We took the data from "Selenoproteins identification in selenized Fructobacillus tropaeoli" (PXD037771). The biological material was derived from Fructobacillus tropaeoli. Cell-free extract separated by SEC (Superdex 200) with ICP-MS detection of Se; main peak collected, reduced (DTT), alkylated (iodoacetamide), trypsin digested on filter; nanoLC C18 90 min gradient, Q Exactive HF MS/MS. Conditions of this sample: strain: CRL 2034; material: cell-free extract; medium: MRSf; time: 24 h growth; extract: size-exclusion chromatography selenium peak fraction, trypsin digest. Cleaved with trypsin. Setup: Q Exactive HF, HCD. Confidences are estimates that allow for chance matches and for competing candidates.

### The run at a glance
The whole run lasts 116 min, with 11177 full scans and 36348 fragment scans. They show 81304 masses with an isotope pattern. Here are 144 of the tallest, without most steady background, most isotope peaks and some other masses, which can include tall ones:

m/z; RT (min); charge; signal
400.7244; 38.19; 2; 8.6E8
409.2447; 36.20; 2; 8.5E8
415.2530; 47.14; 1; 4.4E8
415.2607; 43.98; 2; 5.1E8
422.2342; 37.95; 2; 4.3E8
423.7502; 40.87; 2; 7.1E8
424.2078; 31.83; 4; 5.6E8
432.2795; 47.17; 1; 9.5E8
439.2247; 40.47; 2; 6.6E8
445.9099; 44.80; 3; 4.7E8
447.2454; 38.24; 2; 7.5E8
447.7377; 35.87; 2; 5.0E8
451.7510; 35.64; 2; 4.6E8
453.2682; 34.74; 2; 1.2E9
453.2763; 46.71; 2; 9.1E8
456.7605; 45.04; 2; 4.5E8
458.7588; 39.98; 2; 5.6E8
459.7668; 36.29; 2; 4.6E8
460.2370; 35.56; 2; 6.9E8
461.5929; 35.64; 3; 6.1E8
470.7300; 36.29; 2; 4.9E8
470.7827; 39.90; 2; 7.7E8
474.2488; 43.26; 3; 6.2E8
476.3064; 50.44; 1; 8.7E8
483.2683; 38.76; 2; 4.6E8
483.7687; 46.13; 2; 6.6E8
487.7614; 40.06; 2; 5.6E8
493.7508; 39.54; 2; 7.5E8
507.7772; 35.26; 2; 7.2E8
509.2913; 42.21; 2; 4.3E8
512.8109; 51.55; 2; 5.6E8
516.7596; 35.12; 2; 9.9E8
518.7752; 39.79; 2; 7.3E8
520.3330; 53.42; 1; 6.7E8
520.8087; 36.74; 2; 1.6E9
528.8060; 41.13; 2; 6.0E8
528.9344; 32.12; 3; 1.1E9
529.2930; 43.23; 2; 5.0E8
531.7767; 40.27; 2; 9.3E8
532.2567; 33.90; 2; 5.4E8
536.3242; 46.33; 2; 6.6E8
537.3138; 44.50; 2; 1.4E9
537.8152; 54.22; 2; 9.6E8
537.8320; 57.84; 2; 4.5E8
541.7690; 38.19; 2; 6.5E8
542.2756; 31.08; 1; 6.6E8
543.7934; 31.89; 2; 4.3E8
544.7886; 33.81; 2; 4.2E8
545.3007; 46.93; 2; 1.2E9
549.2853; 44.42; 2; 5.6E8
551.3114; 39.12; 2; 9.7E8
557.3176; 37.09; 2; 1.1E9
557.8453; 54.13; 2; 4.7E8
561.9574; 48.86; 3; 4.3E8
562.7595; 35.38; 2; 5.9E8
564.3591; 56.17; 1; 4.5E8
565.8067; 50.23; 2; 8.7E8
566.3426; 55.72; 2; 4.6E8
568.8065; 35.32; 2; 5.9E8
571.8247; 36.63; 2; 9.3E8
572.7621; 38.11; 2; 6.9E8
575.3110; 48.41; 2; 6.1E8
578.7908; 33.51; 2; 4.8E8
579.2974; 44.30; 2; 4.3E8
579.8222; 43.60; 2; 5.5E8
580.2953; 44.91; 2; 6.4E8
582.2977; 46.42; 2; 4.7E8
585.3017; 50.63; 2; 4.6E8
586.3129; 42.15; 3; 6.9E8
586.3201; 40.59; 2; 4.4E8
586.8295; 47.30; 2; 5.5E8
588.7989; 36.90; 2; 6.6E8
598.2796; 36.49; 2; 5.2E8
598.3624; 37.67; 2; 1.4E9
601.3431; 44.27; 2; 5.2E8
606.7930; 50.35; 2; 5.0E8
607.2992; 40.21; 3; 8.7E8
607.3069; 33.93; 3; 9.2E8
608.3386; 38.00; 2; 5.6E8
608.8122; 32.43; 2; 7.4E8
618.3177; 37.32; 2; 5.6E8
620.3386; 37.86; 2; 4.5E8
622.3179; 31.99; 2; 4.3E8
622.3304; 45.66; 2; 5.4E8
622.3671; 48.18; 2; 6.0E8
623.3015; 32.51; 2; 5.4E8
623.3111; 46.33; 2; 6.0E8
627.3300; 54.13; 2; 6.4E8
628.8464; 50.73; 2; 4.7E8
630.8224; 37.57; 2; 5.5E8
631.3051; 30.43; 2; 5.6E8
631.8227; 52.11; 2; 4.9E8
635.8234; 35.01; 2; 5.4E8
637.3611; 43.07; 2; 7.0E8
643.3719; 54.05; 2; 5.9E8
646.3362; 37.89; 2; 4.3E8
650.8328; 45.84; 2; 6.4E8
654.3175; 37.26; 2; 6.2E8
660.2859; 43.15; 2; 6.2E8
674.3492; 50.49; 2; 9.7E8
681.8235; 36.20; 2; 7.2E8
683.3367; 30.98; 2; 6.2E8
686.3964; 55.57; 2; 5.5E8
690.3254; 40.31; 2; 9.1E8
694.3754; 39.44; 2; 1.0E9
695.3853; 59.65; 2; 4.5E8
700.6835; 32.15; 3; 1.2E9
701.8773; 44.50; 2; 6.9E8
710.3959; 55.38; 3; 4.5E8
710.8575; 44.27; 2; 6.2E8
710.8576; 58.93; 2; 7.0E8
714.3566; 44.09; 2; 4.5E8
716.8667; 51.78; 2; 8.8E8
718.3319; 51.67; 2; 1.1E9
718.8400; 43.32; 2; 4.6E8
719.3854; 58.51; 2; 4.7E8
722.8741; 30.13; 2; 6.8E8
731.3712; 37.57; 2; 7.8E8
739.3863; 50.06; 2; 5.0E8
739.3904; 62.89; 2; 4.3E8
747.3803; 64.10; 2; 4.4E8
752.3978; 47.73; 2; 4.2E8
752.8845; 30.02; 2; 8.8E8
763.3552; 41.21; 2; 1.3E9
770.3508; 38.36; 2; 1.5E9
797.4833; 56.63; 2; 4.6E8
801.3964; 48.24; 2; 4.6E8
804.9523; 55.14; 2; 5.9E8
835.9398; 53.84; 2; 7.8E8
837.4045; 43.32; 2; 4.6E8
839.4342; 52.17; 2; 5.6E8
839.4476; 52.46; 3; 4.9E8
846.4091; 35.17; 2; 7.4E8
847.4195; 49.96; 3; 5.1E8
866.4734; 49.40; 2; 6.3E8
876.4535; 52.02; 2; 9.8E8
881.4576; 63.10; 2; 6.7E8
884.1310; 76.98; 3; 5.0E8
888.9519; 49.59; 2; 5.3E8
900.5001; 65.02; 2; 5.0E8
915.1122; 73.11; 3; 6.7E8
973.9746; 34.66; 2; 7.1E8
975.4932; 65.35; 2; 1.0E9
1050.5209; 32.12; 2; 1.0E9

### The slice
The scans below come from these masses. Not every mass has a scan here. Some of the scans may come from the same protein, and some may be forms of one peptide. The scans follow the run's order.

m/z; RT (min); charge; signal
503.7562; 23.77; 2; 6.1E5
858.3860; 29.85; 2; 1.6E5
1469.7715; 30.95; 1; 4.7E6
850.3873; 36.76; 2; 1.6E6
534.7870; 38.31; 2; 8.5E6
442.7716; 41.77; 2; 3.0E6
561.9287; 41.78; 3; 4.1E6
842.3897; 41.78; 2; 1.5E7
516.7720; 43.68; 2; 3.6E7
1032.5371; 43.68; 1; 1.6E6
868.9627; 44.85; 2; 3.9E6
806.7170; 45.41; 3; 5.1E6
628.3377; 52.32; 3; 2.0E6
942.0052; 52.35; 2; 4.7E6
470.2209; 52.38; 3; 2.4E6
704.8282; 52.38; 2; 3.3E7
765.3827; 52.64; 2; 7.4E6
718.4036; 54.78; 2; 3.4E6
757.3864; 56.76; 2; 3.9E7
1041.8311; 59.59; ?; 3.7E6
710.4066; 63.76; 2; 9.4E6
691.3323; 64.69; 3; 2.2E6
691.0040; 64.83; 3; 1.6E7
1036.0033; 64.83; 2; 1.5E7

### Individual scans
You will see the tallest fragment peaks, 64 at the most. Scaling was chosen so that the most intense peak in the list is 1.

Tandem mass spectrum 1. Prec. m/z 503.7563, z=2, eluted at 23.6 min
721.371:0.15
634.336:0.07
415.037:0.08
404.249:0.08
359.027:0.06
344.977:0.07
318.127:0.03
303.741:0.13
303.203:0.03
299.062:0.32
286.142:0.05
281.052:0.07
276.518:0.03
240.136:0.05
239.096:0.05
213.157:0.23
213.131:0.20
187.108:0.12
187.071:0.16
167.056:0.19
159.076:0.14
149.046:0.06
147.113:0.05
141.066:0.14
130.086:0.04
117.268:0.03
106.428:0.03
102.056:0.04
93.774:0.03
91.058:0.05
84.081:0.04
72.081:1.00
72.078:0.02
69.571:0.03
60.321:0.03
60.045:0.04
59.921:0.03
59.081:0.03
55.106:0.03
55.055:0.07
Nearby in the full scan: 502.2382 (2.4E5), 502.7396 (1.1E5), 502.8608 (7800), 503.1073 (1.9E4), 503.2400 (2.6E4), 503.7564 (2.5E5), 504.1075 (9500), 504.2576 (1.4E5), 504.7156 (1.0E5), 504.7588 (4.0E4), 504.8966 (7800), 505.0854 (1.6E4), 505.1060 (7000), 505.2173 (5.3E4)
What each peak is: 60.045 imm S | 72.081 imm V | 84.081 imm K-NH3 | 102.056 imm E | 130.086 y(1)-NH3 | 147.113 y(1) | 159.076 a(2) | 187.071 b(2) | 187.108 int. VS | 286.142 b(3) | 303.203 y(3) | 404.249 y(4) | 634.336 y(6) | 721.371 y(7)
Rank 1: ADVSTETGVK, 0.99

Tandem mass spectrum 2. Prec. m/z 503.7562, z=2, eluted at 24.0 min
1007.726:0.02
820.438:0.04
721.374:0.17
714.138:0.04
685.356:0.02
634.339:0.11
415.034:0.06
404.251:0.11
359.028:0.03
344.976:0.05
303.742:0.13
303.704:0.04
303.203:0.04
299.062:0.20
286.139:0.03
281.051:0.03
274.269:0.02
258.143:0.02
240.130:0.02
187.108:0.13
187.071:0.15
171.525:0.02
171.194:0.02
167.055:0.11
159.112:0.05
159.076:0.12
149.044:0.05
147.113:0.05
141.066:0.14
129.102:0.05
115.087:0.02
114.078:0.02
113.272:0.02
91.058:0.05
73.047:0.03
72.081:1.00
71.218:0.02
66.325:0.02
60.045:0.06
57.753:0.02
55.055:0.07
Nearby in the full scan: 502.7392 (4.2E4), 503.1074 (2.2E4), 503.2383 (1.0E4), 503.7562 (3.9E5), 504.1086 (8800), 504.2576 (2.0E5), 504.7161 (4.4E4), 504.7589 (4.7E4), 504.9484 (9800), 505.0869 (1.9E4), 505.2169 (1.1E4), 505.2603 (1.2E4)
The same precursor as scan 1 and at about the same time. Recurring here: that scan's b(2), b(3), y(1), y(3), y(4), y(6) and y(7).
What each peak is: 60.045 imm S | 72.081 imm V | 129.102 y(1)-H2O | 147.113 y(1) | 159.076 a(2) | 159.112 int. VS-CO | 187.071 b(2) | 187.108 int. VS | 258.143 a(3) | 286.139 b(3) | 303.203 y(3) | 404.251 y(4) | 634.339 y(6) | 721.374 y(7) | 820.438 y(8)
Rank 1: ADVSTETGVK, 0.99

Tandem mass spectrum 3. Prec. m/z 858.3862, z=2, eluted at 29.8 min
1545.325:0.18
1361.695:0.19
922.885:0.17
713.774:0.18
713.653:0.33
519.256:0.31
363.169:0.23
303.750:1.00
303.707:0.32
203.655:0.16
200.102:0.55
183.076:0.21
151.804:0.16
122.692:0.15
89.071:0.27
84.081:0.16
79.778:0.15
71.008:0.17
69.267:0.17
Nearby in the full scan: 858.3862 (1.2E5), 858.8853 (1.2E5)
What each peak is: 84.081 imm K-NH3 | 183.076 b(2)-NH3 | 200.102 b(2) | 363.169 b(3) | 519.256 y(4)
Rank 1: AQYEETQSM(ox)IPM(ox)QK, 0.60

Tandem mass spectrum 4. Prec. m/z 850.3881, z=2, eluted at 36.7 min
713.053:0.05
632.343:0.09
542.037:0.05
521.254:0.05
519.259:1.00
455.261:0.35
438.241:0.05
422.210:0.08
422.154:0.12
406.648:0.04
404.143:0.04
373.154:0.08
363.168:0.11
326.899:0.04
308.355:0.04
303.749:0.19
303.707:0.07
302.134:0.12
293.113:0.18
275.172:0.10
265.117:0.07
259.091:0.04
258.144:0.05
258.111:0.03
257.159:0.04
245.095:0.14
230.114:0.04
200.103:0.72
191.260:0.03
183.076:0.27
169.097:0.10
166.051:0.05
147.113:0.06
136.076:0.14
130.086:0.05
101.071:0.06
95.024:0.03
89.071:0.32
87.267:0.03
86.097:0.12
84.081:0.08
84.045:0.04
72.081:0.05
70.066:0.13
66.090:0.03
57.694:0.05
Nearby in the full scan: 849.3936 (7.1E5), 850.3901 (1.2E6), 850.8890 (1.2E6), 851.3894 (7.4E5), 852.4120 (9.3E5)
What each peak is: 70.066 imm P | 84.045 imm E-H2O | 84.081 imm K-NH3 | 86.097 imm L/I | 101.071 imm Q | 130.086 y(1)-NH3 | 136.076 imm Y | 147.113 y(1) | 183.076 b(2)-NH3 | 200.103 b(2) | 230.114 int. TQ | 245.095 int. PM(ox) | 257.159 y(2)-H2O | 258.144 y(2)-NH3 | 259.091 int. EE | 265.117 int. YE-CO | 275.172 y(2) | 293.113 int. YE | 363.168 b(3) | 373.154 int. PM(ox)Q | 404.143 int. YEE-H2O | 422.154 int. YEE | 422.210 y(3) | 455.261 y(4)-CH4SO | 519.259 y(4) | 632.343 y(5)
Rank 1: AQYEETQSMIPM(ox)QK, 0.99

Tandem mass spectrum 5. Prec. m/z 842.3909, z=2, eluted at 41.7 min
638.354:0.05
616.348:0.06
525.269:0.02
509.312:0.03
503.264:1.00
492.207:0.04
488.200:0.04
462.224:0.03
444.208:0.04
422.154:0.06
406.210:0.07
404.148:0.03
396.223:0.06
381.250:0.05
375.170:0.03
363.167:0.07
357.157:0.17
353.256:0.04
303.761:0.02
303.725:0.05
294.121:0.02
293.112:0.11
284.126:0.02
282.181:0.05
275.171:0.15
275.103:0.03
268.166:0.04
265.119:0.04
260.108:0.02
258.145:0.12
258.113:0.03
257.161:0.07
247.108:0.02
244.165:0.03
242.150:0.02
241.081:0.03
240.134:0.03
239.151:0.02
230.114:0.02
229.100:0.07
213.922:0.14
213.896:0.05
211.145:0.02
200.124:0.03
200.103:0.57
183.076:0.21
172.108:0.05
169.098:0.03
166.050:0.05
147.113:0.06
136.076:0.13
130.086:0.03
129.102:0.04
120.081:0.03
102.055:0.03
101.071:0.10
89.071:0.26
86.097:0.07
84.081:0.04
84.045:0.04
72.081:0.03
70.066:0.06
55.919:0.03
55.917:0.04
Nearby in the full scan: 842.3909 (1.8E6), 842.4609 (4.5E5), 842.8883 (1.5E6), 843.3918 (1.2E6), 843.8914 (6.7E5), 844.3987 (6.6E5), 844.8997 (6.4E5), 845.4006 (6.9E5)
Relative to scan 4, this peptide measures about 15.99 Da lighter. Shared peaks include scan 4's b(2), b(3), y(1) and y(2). Shifted by that mass: scan 4's y(3) to 406.210, y(4) to 503.264, y(5) to 616.348.
What each peak is: 70.066 imm P | 84.045 imm E-H2O | 84.081 imm K-NH3 | 86.097 imm L/I | 101.071 imm Q | 102.055 imm E | 129.102 y(1)-H2O | 130.086 y(1)-NH3 | 136.076 imm Y | 147.113 y(1) | 172.108 a(2) | 183.076 b(2)-NH3 | 200.103 b(2) | 211.145 int. IP | 229.100 int. PM | 230.114 int. TQ | 257.161 y(2)-H2O | 258.145 y(2)-NH3 | 260.108 int. MQ | 265.119 int. YE-CO | 275.103 int. YE-H2O | 275.171 y(2) | 293.112 int. YE | 357.157 int. PMQ | 363.167 b(3) | 404.148 int. YEE-H2O | 406.210 y(3) | 422.154 int. YEE | 488.200 int. EETQ | 492.207 b(4) | 503.264 y(4) | 616.348 y(5)
Rank 1: AQYEETQSMIPMQK, 0.99

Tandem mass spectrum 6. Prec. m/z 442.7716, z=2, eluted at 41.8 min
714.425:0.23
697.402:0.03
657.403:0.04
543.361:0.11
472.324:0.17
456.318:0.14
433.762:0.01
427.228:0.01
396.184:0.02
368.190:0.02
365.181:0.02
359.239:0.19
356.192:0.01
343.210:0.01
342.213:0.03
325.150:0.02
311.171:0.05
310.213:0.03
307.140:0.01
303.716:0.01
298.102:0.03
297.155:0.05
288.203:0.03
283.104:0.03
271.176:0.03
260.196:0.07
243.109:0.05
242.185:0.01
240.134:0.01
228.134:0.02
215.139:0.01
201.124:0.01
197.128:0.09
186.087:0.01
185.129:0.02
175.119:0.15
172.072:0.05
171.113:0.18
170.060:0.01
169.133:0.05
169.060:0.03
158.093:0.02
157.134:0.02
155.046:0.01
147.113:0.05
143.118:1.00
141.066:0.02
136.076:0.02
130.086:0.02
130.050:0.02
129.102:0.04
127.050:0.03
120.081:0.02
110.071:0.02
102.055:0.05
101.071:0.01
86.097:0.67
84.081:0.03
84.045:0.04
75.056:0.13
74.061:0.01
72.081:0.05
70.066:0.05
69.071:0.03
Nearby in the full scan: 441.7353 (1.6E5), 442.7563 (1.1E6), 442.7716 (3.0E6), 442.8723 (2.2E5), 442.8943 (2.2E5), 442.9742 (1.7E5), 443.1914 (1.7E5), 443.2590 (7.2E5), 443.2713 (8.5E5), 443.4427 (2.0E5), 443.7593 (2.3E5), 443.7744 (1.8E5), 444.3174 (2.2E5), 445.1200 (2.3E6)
What each peak is: 86.097 imm L/I | 143.118 a(2) | 157.134 int. AI-CO | 158.093 y(1)-NH3 | 171.113 b(2) | 172.072 int. GN | 175.119 y(1) | 185.129 int. AI | 186.087 int. NA | 228.134 b(3) | 243.109 int. GNA | 271.176 y(2)-NH3 | 288.203 y(2) | 325.150 b(4)-NH3 | 342.213 y(3)-NH3 | 356.192 int. IGNA | 359.239 y(3) | 396.184 b(5)-NH3 | 433.762 parent-H2O^2 | 472.324 y(4) | 543.361 y(5) | 657.403 y(6) | 697.402 y(7)-NH3 | 714.425 y(7)
Rank 1: GIGNAIALR, 0.99

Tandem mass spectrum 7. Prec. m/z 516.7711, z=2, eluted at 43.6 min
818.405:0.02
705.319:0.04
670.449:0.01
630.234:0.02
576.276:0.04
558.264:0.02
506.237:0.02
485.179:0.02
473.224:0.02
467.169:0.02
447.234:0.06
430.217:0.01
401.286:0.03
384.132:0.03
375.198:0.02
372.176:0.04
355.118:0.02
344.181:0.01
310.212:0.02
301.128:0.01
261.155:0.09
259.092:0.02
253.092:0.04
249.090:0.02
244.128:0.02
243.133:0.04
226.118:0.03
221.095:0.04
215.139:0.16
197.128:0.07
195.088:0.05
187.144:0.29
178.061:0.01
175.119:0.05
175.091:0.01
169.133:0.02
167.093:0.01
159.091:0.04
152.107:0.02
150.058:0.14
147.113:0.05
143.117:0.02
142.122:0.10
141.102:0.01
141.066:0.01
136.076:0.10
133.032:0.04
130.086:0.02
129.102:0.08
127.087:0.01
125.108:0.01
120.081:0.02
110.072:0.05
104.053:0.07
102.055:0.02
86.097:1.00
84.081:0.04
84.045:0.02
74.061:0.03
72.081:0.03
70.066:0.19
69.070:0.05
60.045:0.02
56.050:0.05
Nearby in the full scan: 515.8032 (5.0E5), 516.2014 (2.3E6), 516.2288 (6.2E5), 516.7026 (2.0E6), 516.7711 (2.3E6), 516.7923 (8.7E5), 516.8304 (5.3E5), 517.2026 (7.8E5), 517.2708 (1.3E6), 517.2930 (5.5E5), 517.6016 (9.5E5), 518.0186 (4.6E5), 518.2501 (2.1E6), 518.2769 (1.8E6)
What each peak is: 74.061 imm T | 84.045 imm E-H2O | 84.081 imm K-NH3 | 86.097 imm L/I | 102.055 imm E | 129.102 y(1)-H2O | 130.086 y(1)-NH3 | 147.113 y(1) | 159.091 imm W | 187.144 a(2) | 197.128 b(2)-H2O | 215.139 b(2) | 243.133 int. LE | 244.128 y(2)-NH3 | 259.092 int. EE | 261.155 y(2) | 301.128 int. WN | 310.212 b(3)-H2O | 344.181 int. TLE | 372.176 int. LEE | 447.234 y(3) | 473.224 int. TLEE | 558.264 y(4)-H2O | 576.276 y(4) | 705.319 y(5) | 818.405 y(6)
Rank 1: ITLEEWNK, 0.99

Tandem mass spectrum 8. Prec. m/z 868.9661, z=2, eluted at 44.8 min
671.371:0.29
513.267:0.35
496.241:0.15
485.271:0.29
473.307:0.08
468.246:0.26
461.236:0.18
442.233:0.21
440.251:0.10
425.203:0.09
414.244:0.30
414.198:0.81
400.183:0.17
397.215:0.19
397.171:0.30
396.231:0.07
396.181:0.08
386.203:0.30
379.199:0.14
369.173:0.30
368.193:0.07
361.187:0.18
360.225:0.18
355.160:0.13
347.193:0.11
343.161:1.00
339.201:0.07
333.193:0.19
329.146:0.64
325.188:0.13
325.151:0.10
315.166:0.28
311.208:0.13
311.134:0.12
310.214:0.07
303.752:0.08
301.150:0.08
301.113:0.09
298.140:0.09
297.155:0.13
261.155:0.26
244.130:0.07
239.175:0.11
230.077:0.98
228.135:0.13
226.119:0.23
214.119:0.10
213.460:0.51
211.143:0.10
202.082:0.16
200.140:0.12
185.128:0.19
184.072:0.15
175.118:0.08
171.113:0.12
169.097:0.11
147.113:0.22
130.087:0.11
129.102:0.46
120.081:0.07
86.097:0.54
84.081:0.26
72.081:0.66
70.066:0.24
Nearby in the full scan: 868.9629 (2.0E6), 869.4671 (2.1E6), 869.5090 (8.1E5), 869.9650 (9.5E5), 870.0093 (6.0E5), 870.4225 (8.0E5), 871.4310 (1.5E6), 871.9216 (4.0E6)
What each peak is: 70.066 imm P | 72.081 imm V | 84.081 imm K-NH3 | 86.097 imm L/I | 129.102 y(1)-H2O | 130.087 y(1)-NH3 | 147.113 y(1) | 214.119 b(2) | 226.119 int. APG | 297.155 int. APGA | 301.150 a(3) | 311.134 b(3)-H2O | 325.188 int. PIN | 329.146 b(3) | 339.201 int. IAPG | 343.161 int. NN(deam)I | 347.193 y(3) | 414.198 int. NN(deam)IA | 425.203 b(4)-NH3 | 442.233 b(4) | 461.236 y(4) | 485.271 a(5) | 496.241 b(5)-NH3 | 513.267 b(5) | 671.371 y(6)
Rank 1: VNN(deam)IAPGAINTPINAEK, 0.70; alternatively VN(deam)NIAPGAINTPINAEK, 0.25

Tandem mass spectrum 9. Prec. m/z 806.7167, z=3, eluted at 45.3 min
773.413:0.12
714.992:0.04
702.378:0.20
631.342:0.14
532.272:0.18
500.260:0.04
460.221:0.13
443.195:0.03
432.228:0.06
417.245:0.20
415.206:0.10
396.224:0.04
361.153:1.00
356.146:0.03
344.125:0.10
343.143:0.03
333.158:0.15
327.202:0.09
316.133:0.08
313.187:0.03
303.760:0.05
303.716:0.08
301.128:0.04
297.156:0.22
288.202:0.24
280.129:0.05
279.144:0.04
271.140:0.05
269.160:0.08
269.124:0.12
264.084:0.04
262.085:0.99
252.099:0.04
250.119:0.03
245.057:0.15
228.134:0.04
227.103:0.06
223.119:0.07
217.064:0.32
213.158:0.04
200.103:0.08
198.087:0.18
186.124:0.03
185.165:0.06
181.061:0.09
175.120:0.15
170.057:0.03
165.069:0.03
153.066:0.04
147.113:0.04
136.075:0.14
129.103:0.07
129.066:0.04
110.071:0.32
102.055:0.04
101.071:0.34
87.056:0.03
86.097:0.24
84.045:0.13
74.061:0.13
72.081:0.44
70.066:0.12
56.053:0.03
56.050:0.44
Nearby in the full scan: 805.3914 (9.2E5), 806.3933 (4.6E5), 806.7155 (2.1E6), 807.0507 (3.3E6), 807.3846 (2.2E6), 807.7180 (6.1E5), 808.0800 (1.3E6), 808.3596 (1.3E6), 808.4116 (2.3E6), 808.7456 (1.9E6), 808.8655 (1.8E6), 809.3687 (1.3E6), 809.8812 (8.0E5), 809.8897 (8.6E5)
What each peak is: 72.081 imm V | 84.045 imm E-H2O | 86.097 imm L/I | 87.056 imm N | 101.071 imm Q | 102.055 imm E | 110.071 imm H | 129.066 int. AG | 136.075 imm Y | 175.120 y(1) | 185.165 int. VI-CO | 198.087 b(2)-CH4SO | 200.103 int. AQ | 213.158 int. VI | 228.134 int. IN | 245.057 b(2)-NH3 | 262.085 b(2) | 271.140 int. AQA | 288.202 y(2) | 297.156 b(3)-CH4SO | 301.128 int. YH | 313.187 int. NVV | 327.202 int. VIN | 333.158 a(3) | 343.143 b(3)-H2O | 344.125 b(3)-NH3 | 361.153 b(3) | 396.224 b(4)-CH4SO | 417.245 y(3) | 432.228 a(4) | 443.195 b(4)-NH3 | 460.221 b(4) | 532.272 y(4) | 631.342 y(5) | 702.378 y(6) | 773.413 y(7)
Rank 1: M(ox)NVVINYHSDEAGAQAAVDEIR, 0.90

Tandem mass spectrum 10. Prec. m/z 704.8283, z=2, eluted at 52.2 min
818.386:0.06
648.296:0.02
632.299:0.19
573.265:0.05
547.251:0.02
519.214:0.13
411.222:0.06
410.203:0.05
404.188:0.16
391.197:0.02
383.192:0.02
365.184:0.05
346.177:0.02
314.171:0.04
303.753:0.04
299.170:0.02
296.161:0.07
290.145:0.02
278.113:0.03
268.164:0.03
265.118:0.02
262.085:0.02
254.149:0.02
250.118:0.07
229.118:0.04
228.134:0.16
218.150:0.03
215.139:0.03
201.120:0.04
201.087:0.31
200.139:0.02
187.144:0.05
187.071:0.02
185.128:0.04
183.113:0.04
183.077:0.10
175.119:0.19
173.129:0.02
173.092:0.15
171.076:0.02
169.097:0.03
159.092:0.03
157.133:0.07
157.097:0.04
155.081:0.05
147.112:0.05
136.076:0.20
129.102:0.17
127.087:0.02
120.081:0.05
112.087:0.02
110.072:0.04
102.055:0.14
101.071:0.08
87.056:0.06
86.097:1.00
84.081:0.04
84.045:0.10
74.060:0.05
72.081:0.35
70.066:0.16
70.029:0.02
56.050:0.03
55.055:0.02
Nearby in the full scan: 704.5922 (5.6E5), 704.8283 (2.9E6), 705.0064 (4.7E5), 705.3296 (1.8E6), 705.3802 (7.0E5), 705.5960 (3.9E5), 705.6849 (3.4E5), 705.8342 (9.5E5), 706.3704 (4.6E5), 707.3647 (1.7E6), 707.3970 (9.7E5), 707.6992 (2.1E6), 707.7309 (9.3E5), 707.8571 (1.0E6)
What each peak is: 84.045 imm E-H2O | 86.097 imm L/I | 87.056 imm N | 102.055 a(1) | 112.087 imm R-NH3 | 136.076 imm Y | 157.133 int. AL-CO | 159.092 imm W | 173.092 a(2) | 175.119 y(1) | 183.077 b(2)-H2O | 185.128 int. AL | 200.139 int. LN-CO | 201.087 b(2) | 228.134 int. LN | 229.118 int. LD | 250.118 int. NY-CO | 278.113 int. NY | 290.145 y(2) | 296.161 b(3)-H2O | 299.170 int. ALN | 314.171 b(3) | 391.197 int. LNY | 404.188 y(3) | 410.203 b(4)-H2O | 519.214 y(4) | 573.265 b(5)-H2O | 632.299 y(5) | 818.386 y(6)
Rank 1: EALNYWLDNDR, 0.99

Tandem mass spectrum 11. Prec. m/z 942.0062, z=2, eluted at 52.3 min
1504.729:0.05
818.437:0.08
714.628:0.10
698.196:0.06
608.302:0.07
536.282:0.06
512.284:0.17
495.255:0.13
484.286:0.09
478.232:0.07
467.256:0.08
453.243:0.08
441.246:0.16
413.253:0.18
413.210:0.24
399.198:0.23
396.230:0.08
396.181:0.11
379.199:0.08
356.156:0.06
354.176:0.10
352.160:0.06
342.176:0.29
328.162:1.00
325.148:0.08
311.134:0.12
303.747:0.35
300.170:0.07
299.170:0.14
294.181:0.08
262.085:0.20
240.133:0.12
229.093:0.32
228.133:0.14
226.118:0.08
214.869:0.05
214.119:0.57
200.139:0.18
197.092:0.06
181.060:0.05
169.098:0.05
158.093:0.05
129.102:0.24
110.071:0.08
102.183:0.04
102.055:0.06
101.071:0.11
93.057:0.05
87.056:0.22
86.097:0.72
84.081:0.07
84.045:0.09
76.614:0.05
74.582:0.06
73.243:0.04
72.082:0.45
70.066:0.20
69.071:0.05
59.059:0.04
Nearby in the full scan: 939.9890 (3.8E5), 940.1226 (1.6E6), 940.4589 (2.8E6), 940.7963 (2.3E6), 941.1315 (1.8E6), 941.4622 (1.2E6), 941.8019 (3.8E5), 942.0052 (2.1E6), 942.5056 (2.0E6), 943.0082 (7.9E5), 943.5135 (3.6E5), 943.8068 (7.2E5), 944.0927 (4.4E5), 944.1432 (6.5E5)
What each peak is: 70.066 imm P | 72.082 imm V | 84.045 imm E-H2O | 84.081 imm K-NH3 | 86.097 imm L/I | 87.056 imm N | 102.055 imm E | 169.098 int. AP | 197.092 b(2)-NH3 | 200.139 int. NI-CO | 214.119 b(2) | 226.118 int. APG | 228.133 int. NI | 229.093 int. NN | 294.181 y(2) | 299.170 int. NIA | 300.170 a(3) | 311.134 b(3)-NH3 | 328.162 b(3) | 342.176 int. NNI | 413.253 a(4) | 441.246 b(4) | 453.243 int. PGAIN | 484.286 a(5) | 495.255 b(5)-NH3 | 512.284 b(5) | 608.302 y(5) | 818.437 y(7)
Rank 1: VNNIAPGAINTPINAEKF, 0.90

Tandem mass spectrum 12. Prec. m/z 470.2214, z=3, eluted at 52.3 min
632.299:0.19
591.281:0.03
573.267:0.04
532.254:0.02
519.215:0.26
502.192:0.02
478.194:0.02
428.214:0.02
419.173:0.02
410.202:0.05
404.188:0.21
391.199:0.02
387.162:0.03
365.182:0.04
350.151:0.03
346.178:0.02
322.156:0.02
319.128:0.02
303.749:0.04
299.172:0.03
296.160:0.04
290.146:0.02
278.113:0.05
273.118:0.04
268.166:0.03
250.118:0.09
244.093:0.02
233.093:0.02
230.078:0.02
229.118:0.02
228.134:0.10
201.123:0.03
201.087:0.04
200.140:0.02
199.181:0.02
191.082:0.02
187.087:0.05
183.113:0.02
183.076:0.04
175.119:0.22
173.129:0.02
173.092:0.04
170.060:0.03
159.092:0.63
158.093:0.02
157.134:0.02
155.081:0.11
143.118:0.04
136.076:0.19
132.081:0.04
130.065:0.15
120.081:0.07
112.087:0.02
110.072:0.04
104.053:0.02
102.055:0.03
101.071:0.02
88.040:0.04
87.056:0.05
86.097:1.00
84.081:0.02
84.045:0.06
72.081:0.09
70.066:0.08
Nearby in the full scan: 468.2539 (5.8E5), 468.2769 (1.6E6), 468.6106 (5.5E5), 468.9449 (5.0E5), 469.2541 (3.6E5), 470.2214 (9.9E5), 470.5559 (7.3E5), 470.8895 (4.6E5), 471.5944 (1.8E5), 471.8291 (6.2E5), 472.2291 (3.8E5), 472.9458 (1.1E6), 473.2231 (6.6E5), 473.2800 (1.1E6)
The same neutral mass as scan 10, in a different charge state and at about the same time. Recurring here: that scan's b(2), y(1), y(2), y(3), y(4) and y(5).
What each peak is: 84.045 imm E-H2O | 86.097 imm L/I | 87.056 imm N | 88.040 imm D | 102.055 a(1) | 112.087 imm R-NH3 | 136.076 imm Y | 158.093 y(1)-NH3 | 159.092 imm W | 173.092 a(2) | 175.119 y(1) | 183.076 b(2)-H2O | 200.140 int. LN-CO | 201.087 b(2) | 201.123 int. LD-CO | 228.134 int. LN | 229.118 int. LD | 230.078 int. DN | 250.118 int. NY-CO | 273.118 y(2)-NH3 | 278.113 int. NY | 290.146 y(2) | 296.160 b(3)-H2O | 299.172 int. ALN | 322.156 int. YW-CO | 350.151 int. YW | 387.162 y(3)-NH3 | 391.199 int. LNY | 404.188 y(3) | 410.202 b(4)-H2O | 428.214 b(4) | 502.192 y(4)-NH3 | 519.215 y(4) | 573.267 b(5)-H2O | 591.281 b(5) | 632.299 y(5)
Rank 1: EALNYWLDNDR, 0.99

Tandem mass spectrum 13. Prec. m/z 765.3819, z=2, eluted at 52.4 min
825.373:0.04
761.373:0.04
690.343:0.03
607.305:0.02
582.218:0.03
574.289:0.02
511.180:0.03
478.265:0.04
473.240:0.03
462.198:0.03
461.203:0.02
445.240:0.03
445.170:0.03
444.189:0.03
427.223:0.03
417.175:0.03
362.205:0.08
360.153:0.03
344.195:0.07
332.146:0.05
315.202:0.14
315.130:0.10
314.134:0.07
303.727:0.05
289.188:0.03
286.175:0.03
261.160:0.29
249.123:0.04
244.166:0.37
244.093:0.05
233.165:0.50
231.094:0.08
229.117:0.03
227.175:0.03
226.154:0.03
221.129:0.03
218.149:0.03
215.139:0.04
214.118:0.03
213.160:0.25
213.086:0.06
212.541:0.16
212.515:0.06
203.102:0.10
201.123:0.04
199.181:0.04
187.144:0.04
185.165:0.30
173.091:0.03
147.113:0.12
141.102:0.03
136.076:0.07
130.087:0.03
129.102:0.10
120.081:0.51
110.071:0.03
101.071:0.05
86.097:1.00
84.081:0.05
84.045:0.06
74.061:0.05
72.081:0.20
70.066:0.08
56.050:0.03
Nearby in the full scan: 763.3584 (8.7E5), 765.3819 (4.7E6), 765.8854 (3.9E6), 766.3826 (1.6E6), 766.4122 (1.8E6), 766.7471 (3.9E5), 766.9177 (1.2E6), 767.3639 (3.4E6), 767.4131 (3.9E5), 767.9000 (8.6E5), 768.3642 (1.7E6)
What each peak is: 70.066 imm P | 74.061 imm T | 84.045 imm E-H2O | 84.081 imm K-NH3 | 86.097 imm L/I | 120.081 imm F | 129.102 y(1)-H2O | 130.087 y(1)-NH3 | 136.076 imm Y | 147.113 y(1) | 187.144 int. TI-CO | 215.139 int. TI | 221.129 int. FT-CO | 226.154 y(2)-H2O | 233.165 a(2) | 244.166 y(2) | 249.123 int. FT | 261.160 b(2) | 286.175 int. TIA | 314.134 int. TET-H2O | 315.202 y(3) | 332.146 int. TET | 344.195 b(3)-H2O | 362.205 b(3) | 461.203 int. IAM(ox)E | 473.240 b(4)-H2O | 478.265 y(4) | 574.289 b(5)-H2O | 607.305 y(5) | 690.343 y(6)-CH4SO | 825.373 y(7)
Rank 1: LFTETIAM(ox)EYAPK, 0.99

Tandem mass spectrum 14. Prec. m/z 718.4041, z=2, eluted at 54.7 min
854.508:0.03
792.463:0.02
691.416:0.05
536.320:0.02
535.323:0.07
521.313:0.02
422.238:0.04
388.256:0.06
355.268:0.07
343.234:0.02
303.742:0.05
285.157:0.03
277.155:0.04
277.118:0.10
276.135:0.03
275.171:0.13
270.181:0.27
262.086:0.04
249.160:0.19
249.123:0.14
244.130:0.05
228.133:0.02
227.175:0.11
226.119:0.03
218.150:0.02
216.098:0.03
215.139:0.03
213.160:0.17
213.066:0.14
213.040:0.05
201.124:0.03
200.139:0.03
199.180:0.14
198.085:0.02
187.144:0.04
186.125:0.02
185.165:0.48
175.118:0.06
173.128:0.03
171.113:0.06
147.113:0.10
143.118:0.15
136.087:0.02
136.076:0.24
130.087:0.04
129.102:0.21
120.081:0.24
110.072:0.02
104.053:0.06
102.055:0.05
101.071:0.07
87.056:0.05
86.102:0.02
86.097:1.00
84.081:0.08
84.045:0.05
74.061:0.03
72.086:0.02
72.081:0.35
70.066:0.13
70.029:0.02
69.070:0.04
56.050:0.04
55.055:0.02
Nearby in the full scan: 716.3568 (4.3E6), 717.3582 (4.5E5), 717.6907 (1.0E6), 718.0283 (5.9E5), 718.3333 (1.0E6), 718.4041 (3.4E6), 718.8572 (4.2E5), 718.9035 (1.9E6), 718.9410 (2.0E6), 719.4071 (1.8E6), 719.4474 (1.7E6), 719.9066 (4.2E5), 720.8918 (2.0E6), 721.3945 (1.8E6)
What each peak is: 72.081 imm V | 74.061 imm T | 84.081 imm K-NH3 | 86.097 imm L/I | 87.056 imm N | 104.053 imm M | 120.081 imm F | 129.102 y(1)-H2O | 130.087 y(1)-NH3 | 143.118 int. IG-CO | 147.113 y(1) | 171.113 int. IG | 185.165 a(2) | 200.139 y(2)-H2O | 201.124 y(2)-NH3 | 213.160 b(2) | 218.150 y(2) | 228.133 int. IN | 262.086 int. NM(ox) | 270.181 b(3) | 275.171 y(3) | 285.157 int. GIN | 388.256 y(4) | 535.323 y(5) | 691.416 y(7) | 792.463 y(8)
Rank 1: VIGINM(ox)TGVFLGAK, 0.99

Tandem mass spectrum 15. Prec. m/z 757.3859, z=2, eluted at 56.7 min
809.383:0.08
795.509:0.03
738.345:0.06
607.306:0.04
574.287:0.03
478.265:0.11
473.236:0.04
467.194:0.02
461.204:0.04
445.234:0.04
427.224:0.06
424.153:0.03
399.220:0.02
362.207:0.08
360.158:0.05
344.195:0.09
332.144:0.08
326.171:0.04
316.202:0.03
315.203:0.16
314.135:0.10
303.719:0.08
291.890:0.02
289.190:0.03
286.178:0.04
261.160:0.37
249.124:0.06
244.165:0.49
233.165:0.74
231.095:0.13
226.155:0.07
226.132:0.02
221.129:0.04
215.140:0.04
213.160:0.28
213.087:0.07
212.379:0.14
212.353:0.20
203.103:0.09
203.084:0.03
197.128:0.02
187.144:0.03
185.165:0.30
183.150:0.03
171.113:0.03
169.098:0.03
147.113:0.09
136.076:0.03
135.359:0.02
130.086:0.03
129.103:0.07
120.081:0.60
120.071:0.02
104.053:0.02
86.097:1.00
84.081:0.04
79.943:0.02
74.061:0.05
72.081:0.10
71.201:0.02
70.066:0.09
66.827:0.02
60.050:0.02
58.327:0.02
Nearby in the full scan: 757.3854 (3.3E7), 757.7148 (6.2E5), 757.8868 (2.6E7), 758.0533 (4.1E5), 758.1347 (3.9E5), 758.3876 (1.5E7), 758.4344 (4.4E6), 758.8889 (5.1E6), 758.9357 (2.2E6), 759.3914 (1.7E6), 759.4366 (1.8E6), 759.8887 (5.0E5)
Against scan 13, the neutral mass is about 15.99 Da lighter. Recurring here: scan 13's b(2), b(3), y(1), y(2), y(3), y(4) and y(5). Shifted by that mass: scan 13's y(7) to 809.383.
What each peak is: 70.066 imm P | 74.061 imm T | 84.081 imm K-NH3 | 86.097 imm L/I | 104.053 imm M | 120.081 imm F | 129.103 y(1)-H2O | 130.086 y(1)-NH3 | 136.076 imm Y | 147.113 y(1) | 169.098 int. AP | 187.144 int. TI-CO | 197.128 int. TI-H2O | 203.084 int. AM | 215.140 int. TI | 221.129 int. FT-CO | 226.155 y(2)-H2O | 233.165 a(2) | 244.165 y(2) | 249.124 int. FT | 261.160 b(2) | 286.178 int. TIA | 314.135 int. TET-H2O | 315.203 y(3) | 332.144 int. TET | 344.195 b(3)-H2O | 362.207 b(3) | 424.153 int. MEY | 461.204 int. EYAP | 473.236 b(4)-H2O | 478.265 y(4) | 574.287 b(5)-H2O | 607.306 y(5) | 738.345 y(6) | 809.383 y(7)
Rank 1: LFTETIAMEYAPK, 0.99

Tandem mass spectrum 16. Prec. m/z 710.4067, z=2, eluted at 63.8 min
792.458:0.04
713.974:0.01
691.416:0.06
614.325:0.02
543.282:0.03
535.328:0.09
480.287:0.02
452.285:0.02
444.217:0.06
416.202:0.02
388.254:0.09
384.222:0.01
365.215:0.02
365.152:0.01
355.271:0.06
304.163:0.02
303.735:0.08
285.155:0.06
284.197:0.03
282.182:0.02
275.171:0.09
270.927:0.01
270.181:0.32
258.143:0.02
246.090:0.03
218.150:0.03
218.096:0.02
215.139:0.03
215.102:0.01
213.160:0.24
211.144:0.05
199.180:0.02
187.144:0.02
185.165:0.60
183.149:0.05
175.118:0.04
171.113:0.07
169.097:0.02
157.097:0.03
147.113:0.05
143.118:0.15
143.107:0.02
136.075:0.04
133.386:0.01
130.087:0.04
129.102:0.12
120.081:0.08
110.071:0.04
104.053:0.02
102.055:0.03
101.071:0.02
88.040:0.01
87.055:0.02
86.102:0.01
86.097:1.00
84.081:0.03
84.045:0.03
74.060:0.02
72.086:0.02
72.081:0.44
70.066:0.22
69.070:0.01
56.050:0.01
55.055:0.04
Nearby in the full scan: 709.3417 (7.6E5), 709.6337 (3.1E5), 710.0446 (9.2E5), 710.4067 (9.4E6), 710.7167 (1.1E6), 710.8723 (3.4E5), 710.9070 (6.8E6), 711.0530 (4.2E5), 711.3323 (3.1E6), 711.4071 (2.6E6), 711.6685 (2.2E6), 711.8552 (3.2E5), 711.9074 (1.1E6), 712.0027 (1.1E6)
Against scan 14, this peptide measures about 15.99 Da lighter. Recurring here: that scan's b(3), y(1), y(2), y(3), y(4), y(5), y(7) and y(8).
What each peak is: 72.081 imm V | 74.060 imm T | 84.081 imm K-NH3 | 86.097 imm L/I | 87.055 imm N | 104.053 imm M | 120.081 imm F | 129.102 y(1)-H2O | 130.087 y(1)-NH3 | 143.118 int. IG-CO | 147.113 y(1) | 157.097 int. GV | 171.113 int. IG | 185.165 a(2) | 213.160 b(2) | 218.096 int. NM-CO | 218.150 y(2) | 246.090 int. NM | 258.143 y(3)-NH3 | 270.181 b(3) | 275.171 y(3) | 284.197 int. IGI | 285.155 int. GIN | 304.163 int. GVF | 388.254 y(4) | 480.287 b(5)-NH3 | 535.328 y(5) | 691.416 y(7) | 792.458 y(8)
Rank 1: VIGINMTGVFLGAK, 0.99

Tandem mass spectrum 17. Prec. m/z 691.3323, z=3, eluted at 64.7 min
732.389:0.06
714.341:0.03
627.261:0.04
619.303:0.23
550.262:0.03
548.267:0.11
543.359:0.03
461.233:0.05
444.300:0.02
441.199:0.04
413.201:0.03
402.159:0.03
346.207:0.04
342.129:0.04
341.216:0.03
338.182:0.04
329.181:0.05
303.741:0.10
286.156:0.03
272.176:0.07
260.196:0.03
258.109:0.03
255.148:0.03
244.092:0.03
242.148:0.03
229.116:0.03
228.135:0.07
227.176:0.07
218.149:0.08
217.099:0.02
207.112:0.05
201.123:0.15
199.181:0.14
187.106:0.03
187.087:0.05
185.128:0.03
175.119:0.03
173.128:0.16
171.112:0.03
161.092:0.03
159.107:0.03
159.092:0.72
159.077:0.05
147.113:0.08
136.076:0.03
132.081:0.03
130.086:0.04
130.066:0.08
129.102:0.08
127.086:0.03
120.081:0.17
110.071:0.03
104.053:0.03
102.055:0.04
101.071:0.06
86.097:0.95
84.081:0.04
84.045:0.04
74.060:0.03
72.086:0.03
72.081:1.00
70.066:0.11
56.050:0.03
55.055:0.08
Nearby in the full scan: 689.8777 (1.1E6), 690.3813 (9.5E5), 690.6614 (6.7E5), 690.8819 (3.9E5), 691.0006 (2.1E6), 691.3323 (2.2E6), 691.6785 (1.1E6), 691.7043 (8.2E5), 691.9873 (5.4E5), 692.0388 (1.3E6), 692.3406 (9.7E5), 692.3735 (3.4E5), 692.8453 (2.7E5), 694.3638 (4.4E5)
What each peak is: 70.066 imm P | 72.081 imm V | 74.060 y(1)^2 | 84.045 imm E-H2O | 84.081 imm K-NH3 | 86.097 imm L/I | 101.071 imm Q | 102.055 imm E | 129.102 y(1)-H2O | 130.086 y(1)-NH3 | 147.113 y(1) | 159.077 int. AS | 159.092 imm W | 171.112 b(2) | 185.128 int. LA | 201.123 y(2)-NH3 | 218.149 y(2) | 242.148 int. AAV | 244.092 int. DQ | 258.109 int. ADA | 286.156 int. VW | 329.181 y(3)-NH3 | 342.129 int. DPE | 346.207 y(3) | 402.159 int. ASDQ | 441.199 int. PEDV | 461.233 y(4) | 548.267 y(5) | 619.303 y(6) | 627.261 b(6) | 732.389 y(7)
Rank 1: IGDPEDVADAAVWLASDQAK at M+1, 0.90

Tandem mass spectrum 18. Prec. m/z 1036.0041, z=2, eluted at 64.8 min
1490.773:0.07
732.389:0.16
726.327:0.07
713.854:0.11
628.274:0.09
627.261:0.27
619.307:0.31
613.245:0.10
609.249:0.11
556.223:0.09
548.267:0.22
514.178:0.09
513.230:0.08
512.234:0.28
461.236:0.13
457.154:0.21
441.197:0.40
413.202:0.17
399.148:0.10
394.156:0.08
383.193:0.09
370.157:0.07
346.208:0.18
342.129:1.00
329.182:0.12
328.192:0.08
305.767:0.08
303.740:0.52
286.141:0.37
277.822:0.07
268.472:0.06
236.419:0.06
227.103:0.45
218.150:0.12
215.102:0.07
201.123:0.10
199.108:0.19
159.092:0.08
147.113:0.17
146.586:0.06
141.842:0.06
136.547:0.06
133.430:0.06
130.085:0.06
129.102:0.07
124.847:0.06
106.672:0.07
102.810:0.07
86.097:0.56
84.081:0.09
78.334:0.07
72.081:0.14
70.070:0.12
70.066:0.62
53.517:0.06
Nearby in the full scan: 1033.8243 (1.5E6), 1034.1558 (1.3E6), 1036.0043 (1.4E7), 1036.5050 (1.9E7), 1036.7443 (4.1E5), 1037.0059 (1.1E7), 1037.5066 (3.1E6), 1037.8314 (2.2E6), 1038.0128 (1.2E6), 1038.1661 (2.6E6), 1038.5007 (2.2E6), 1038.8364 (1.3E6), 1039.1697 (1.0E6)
What each peak is: 70.066 imm P | 72.081 imm V | 84.081 imm K-NH3 | 86.097 imm L/I | 129.102 y(1)-H2O | 130.085 y(1)-NH3 | 147.113 y(1) | 159.092 imm W | 199.108 int. PE-CO | 201.123 y(2)-NH3 | 215.102 int. DV | 218.150 y(2) | 227.103 int. PE | 286.141 b(3) | 329.182 y(3)-NH3 | 342.129 int. DPE | 346.208 y(3) | 383.193 b(4) | 399.148 int. GDPE | 441.197 int. PEDV | 457.154 int. DPED | 461.236 y(4) | 512.234 b(5) | 548.267 y(5) | 609.249 b(6)-H2O | 619.307 y(6) | 627.261 b(6) | 726.327 b(7) | 732.389 y(7)
Rank 1: IGDPEDVADAAVWLASDQAK, 0.99

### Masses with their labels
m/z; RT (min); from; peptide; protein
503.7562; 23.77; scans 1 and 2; ADVSTETGVK; Short-chain alcohol dehydrogenase family (FabG) (A0ABN9YQ01)
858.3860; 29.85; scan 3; AQYEETQSM(ox)IPM(ox)QK (uncertain); Short-chain alcohol dehydrogenase family (FabG) (A0ABN9YQ01), if the peptide is right
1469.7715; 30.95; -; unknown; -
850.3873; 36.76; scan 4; AQYEETQSMIPM(ox)QK; Short-chain alcohol dehydrogenase family (FabG) (A0ABN9YQ01)
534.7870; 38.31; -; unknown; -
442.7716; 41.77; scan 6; GIGNAIALR; Short-chain alcohol dehydrogenase family (FabG) (A0ABN9YQ01)
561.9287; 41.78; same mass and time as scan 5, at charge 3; AQYEETQSMIPMQK; Short-chain alcohol dehydrogenase family (FabG) (A0ABN9YQ01)
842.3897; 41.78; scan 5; AQYEETQSMIPMQK; Short-chain alcohol dehydrogenase family (FabG) (A0ABN9YQ01)
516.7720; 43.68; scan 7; ITLEEWNK; Short-chain alcohol dehydrogenase family (FabG) (A0ABN9YQ01)
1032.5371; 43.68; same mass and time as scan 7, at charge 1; ITLEEWNK; Short-chain alcohol dehydrogenase family (FabG) (A0ABN9YQ01)
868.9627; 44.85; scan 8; VNN(deam)IAPGAINTPINAEK (site uncertain); Short-chain alcohol dehydrogenase family (FabG) (A0ABN9YQ01)
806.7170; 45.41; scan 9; M(ox)NVVINYHSDEAGAQAAVDEIR; Short-chain alcohol dehydrogenase family (FabG) (A0ABN9YQ01)
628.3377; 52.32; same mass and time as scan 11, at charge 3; VNNIAPGAINTPINAEKF; Short-chain alcohol dehydrogenase family (FabG) (A0ABN9YQ01)
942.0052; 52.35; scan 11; VNNIAPGAINTPINAEKF; Short-chain alcohol dehydrogenase family (FabG) (A0ABN9YQ01)
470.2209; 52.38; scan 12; EALNYWLDNDR; Short-chain alcohol dehydrogenase family (FabG) (A0ABN9YQ01)
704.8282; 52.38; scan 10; EALNYWLDNDR; Short-chain alcohol dehydrogenase family (FabG) (A0ABN9YQ01)
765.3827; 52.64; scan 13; LFTETIAM(ox)EYAPK; Short-chain alcohol dehydrogenase family (FabG) (A0ABN9YQ01)
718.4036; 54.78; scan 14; VIGINM(ox)TGVFLGAK; Short-chain alcohol dehydrogenase family (FabG) (A0ABN9YQ01)
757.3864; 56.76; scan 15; LFTETIAMEYAPK; Short-chain alcohol dehydrogenase family (FabG) (A0ABN9YQ01)
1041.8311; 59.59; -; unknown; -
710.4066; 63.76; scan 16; VIGINMTGVFLGAK; Short-chain alcohol dehydrogenase family (FabG) (A0ABN9YQ01)
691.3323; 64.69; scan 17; IGDPEDVADAAVWLASDQAK at M+1; Short-chain alcohol dehydrogenase family (FabG) (A0ABN9YQ01)
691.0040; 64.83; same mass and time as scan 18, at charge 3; IGDPEDVADAAVWLASDQAK; Short-chain alcohol dehydrogenase family (FabG) (A0ABN9YQ01)
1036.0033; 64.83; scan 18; IGDPEDVADAAVWLASDQAK; Short-chain alcohol dehydrogenase family (FabG) (A0ABN9YQ01)

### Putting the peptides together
- Scans 1, 2, 4, 5, 6, 7, 8, 9, 10, 11, 12, 13, 14, 15, 16, 17 and 18: 11 peptides of Short-chain alcohol dehydrogenase family (FabG) (R53137_KAKDMLNK_00647, A0ABN9YQ01). These scans cover residues 18-26, 32-53, 64-73, 104-136, 167-179, 183-200 and 204-237 of its 261 residues. Scan 3 may belong here too.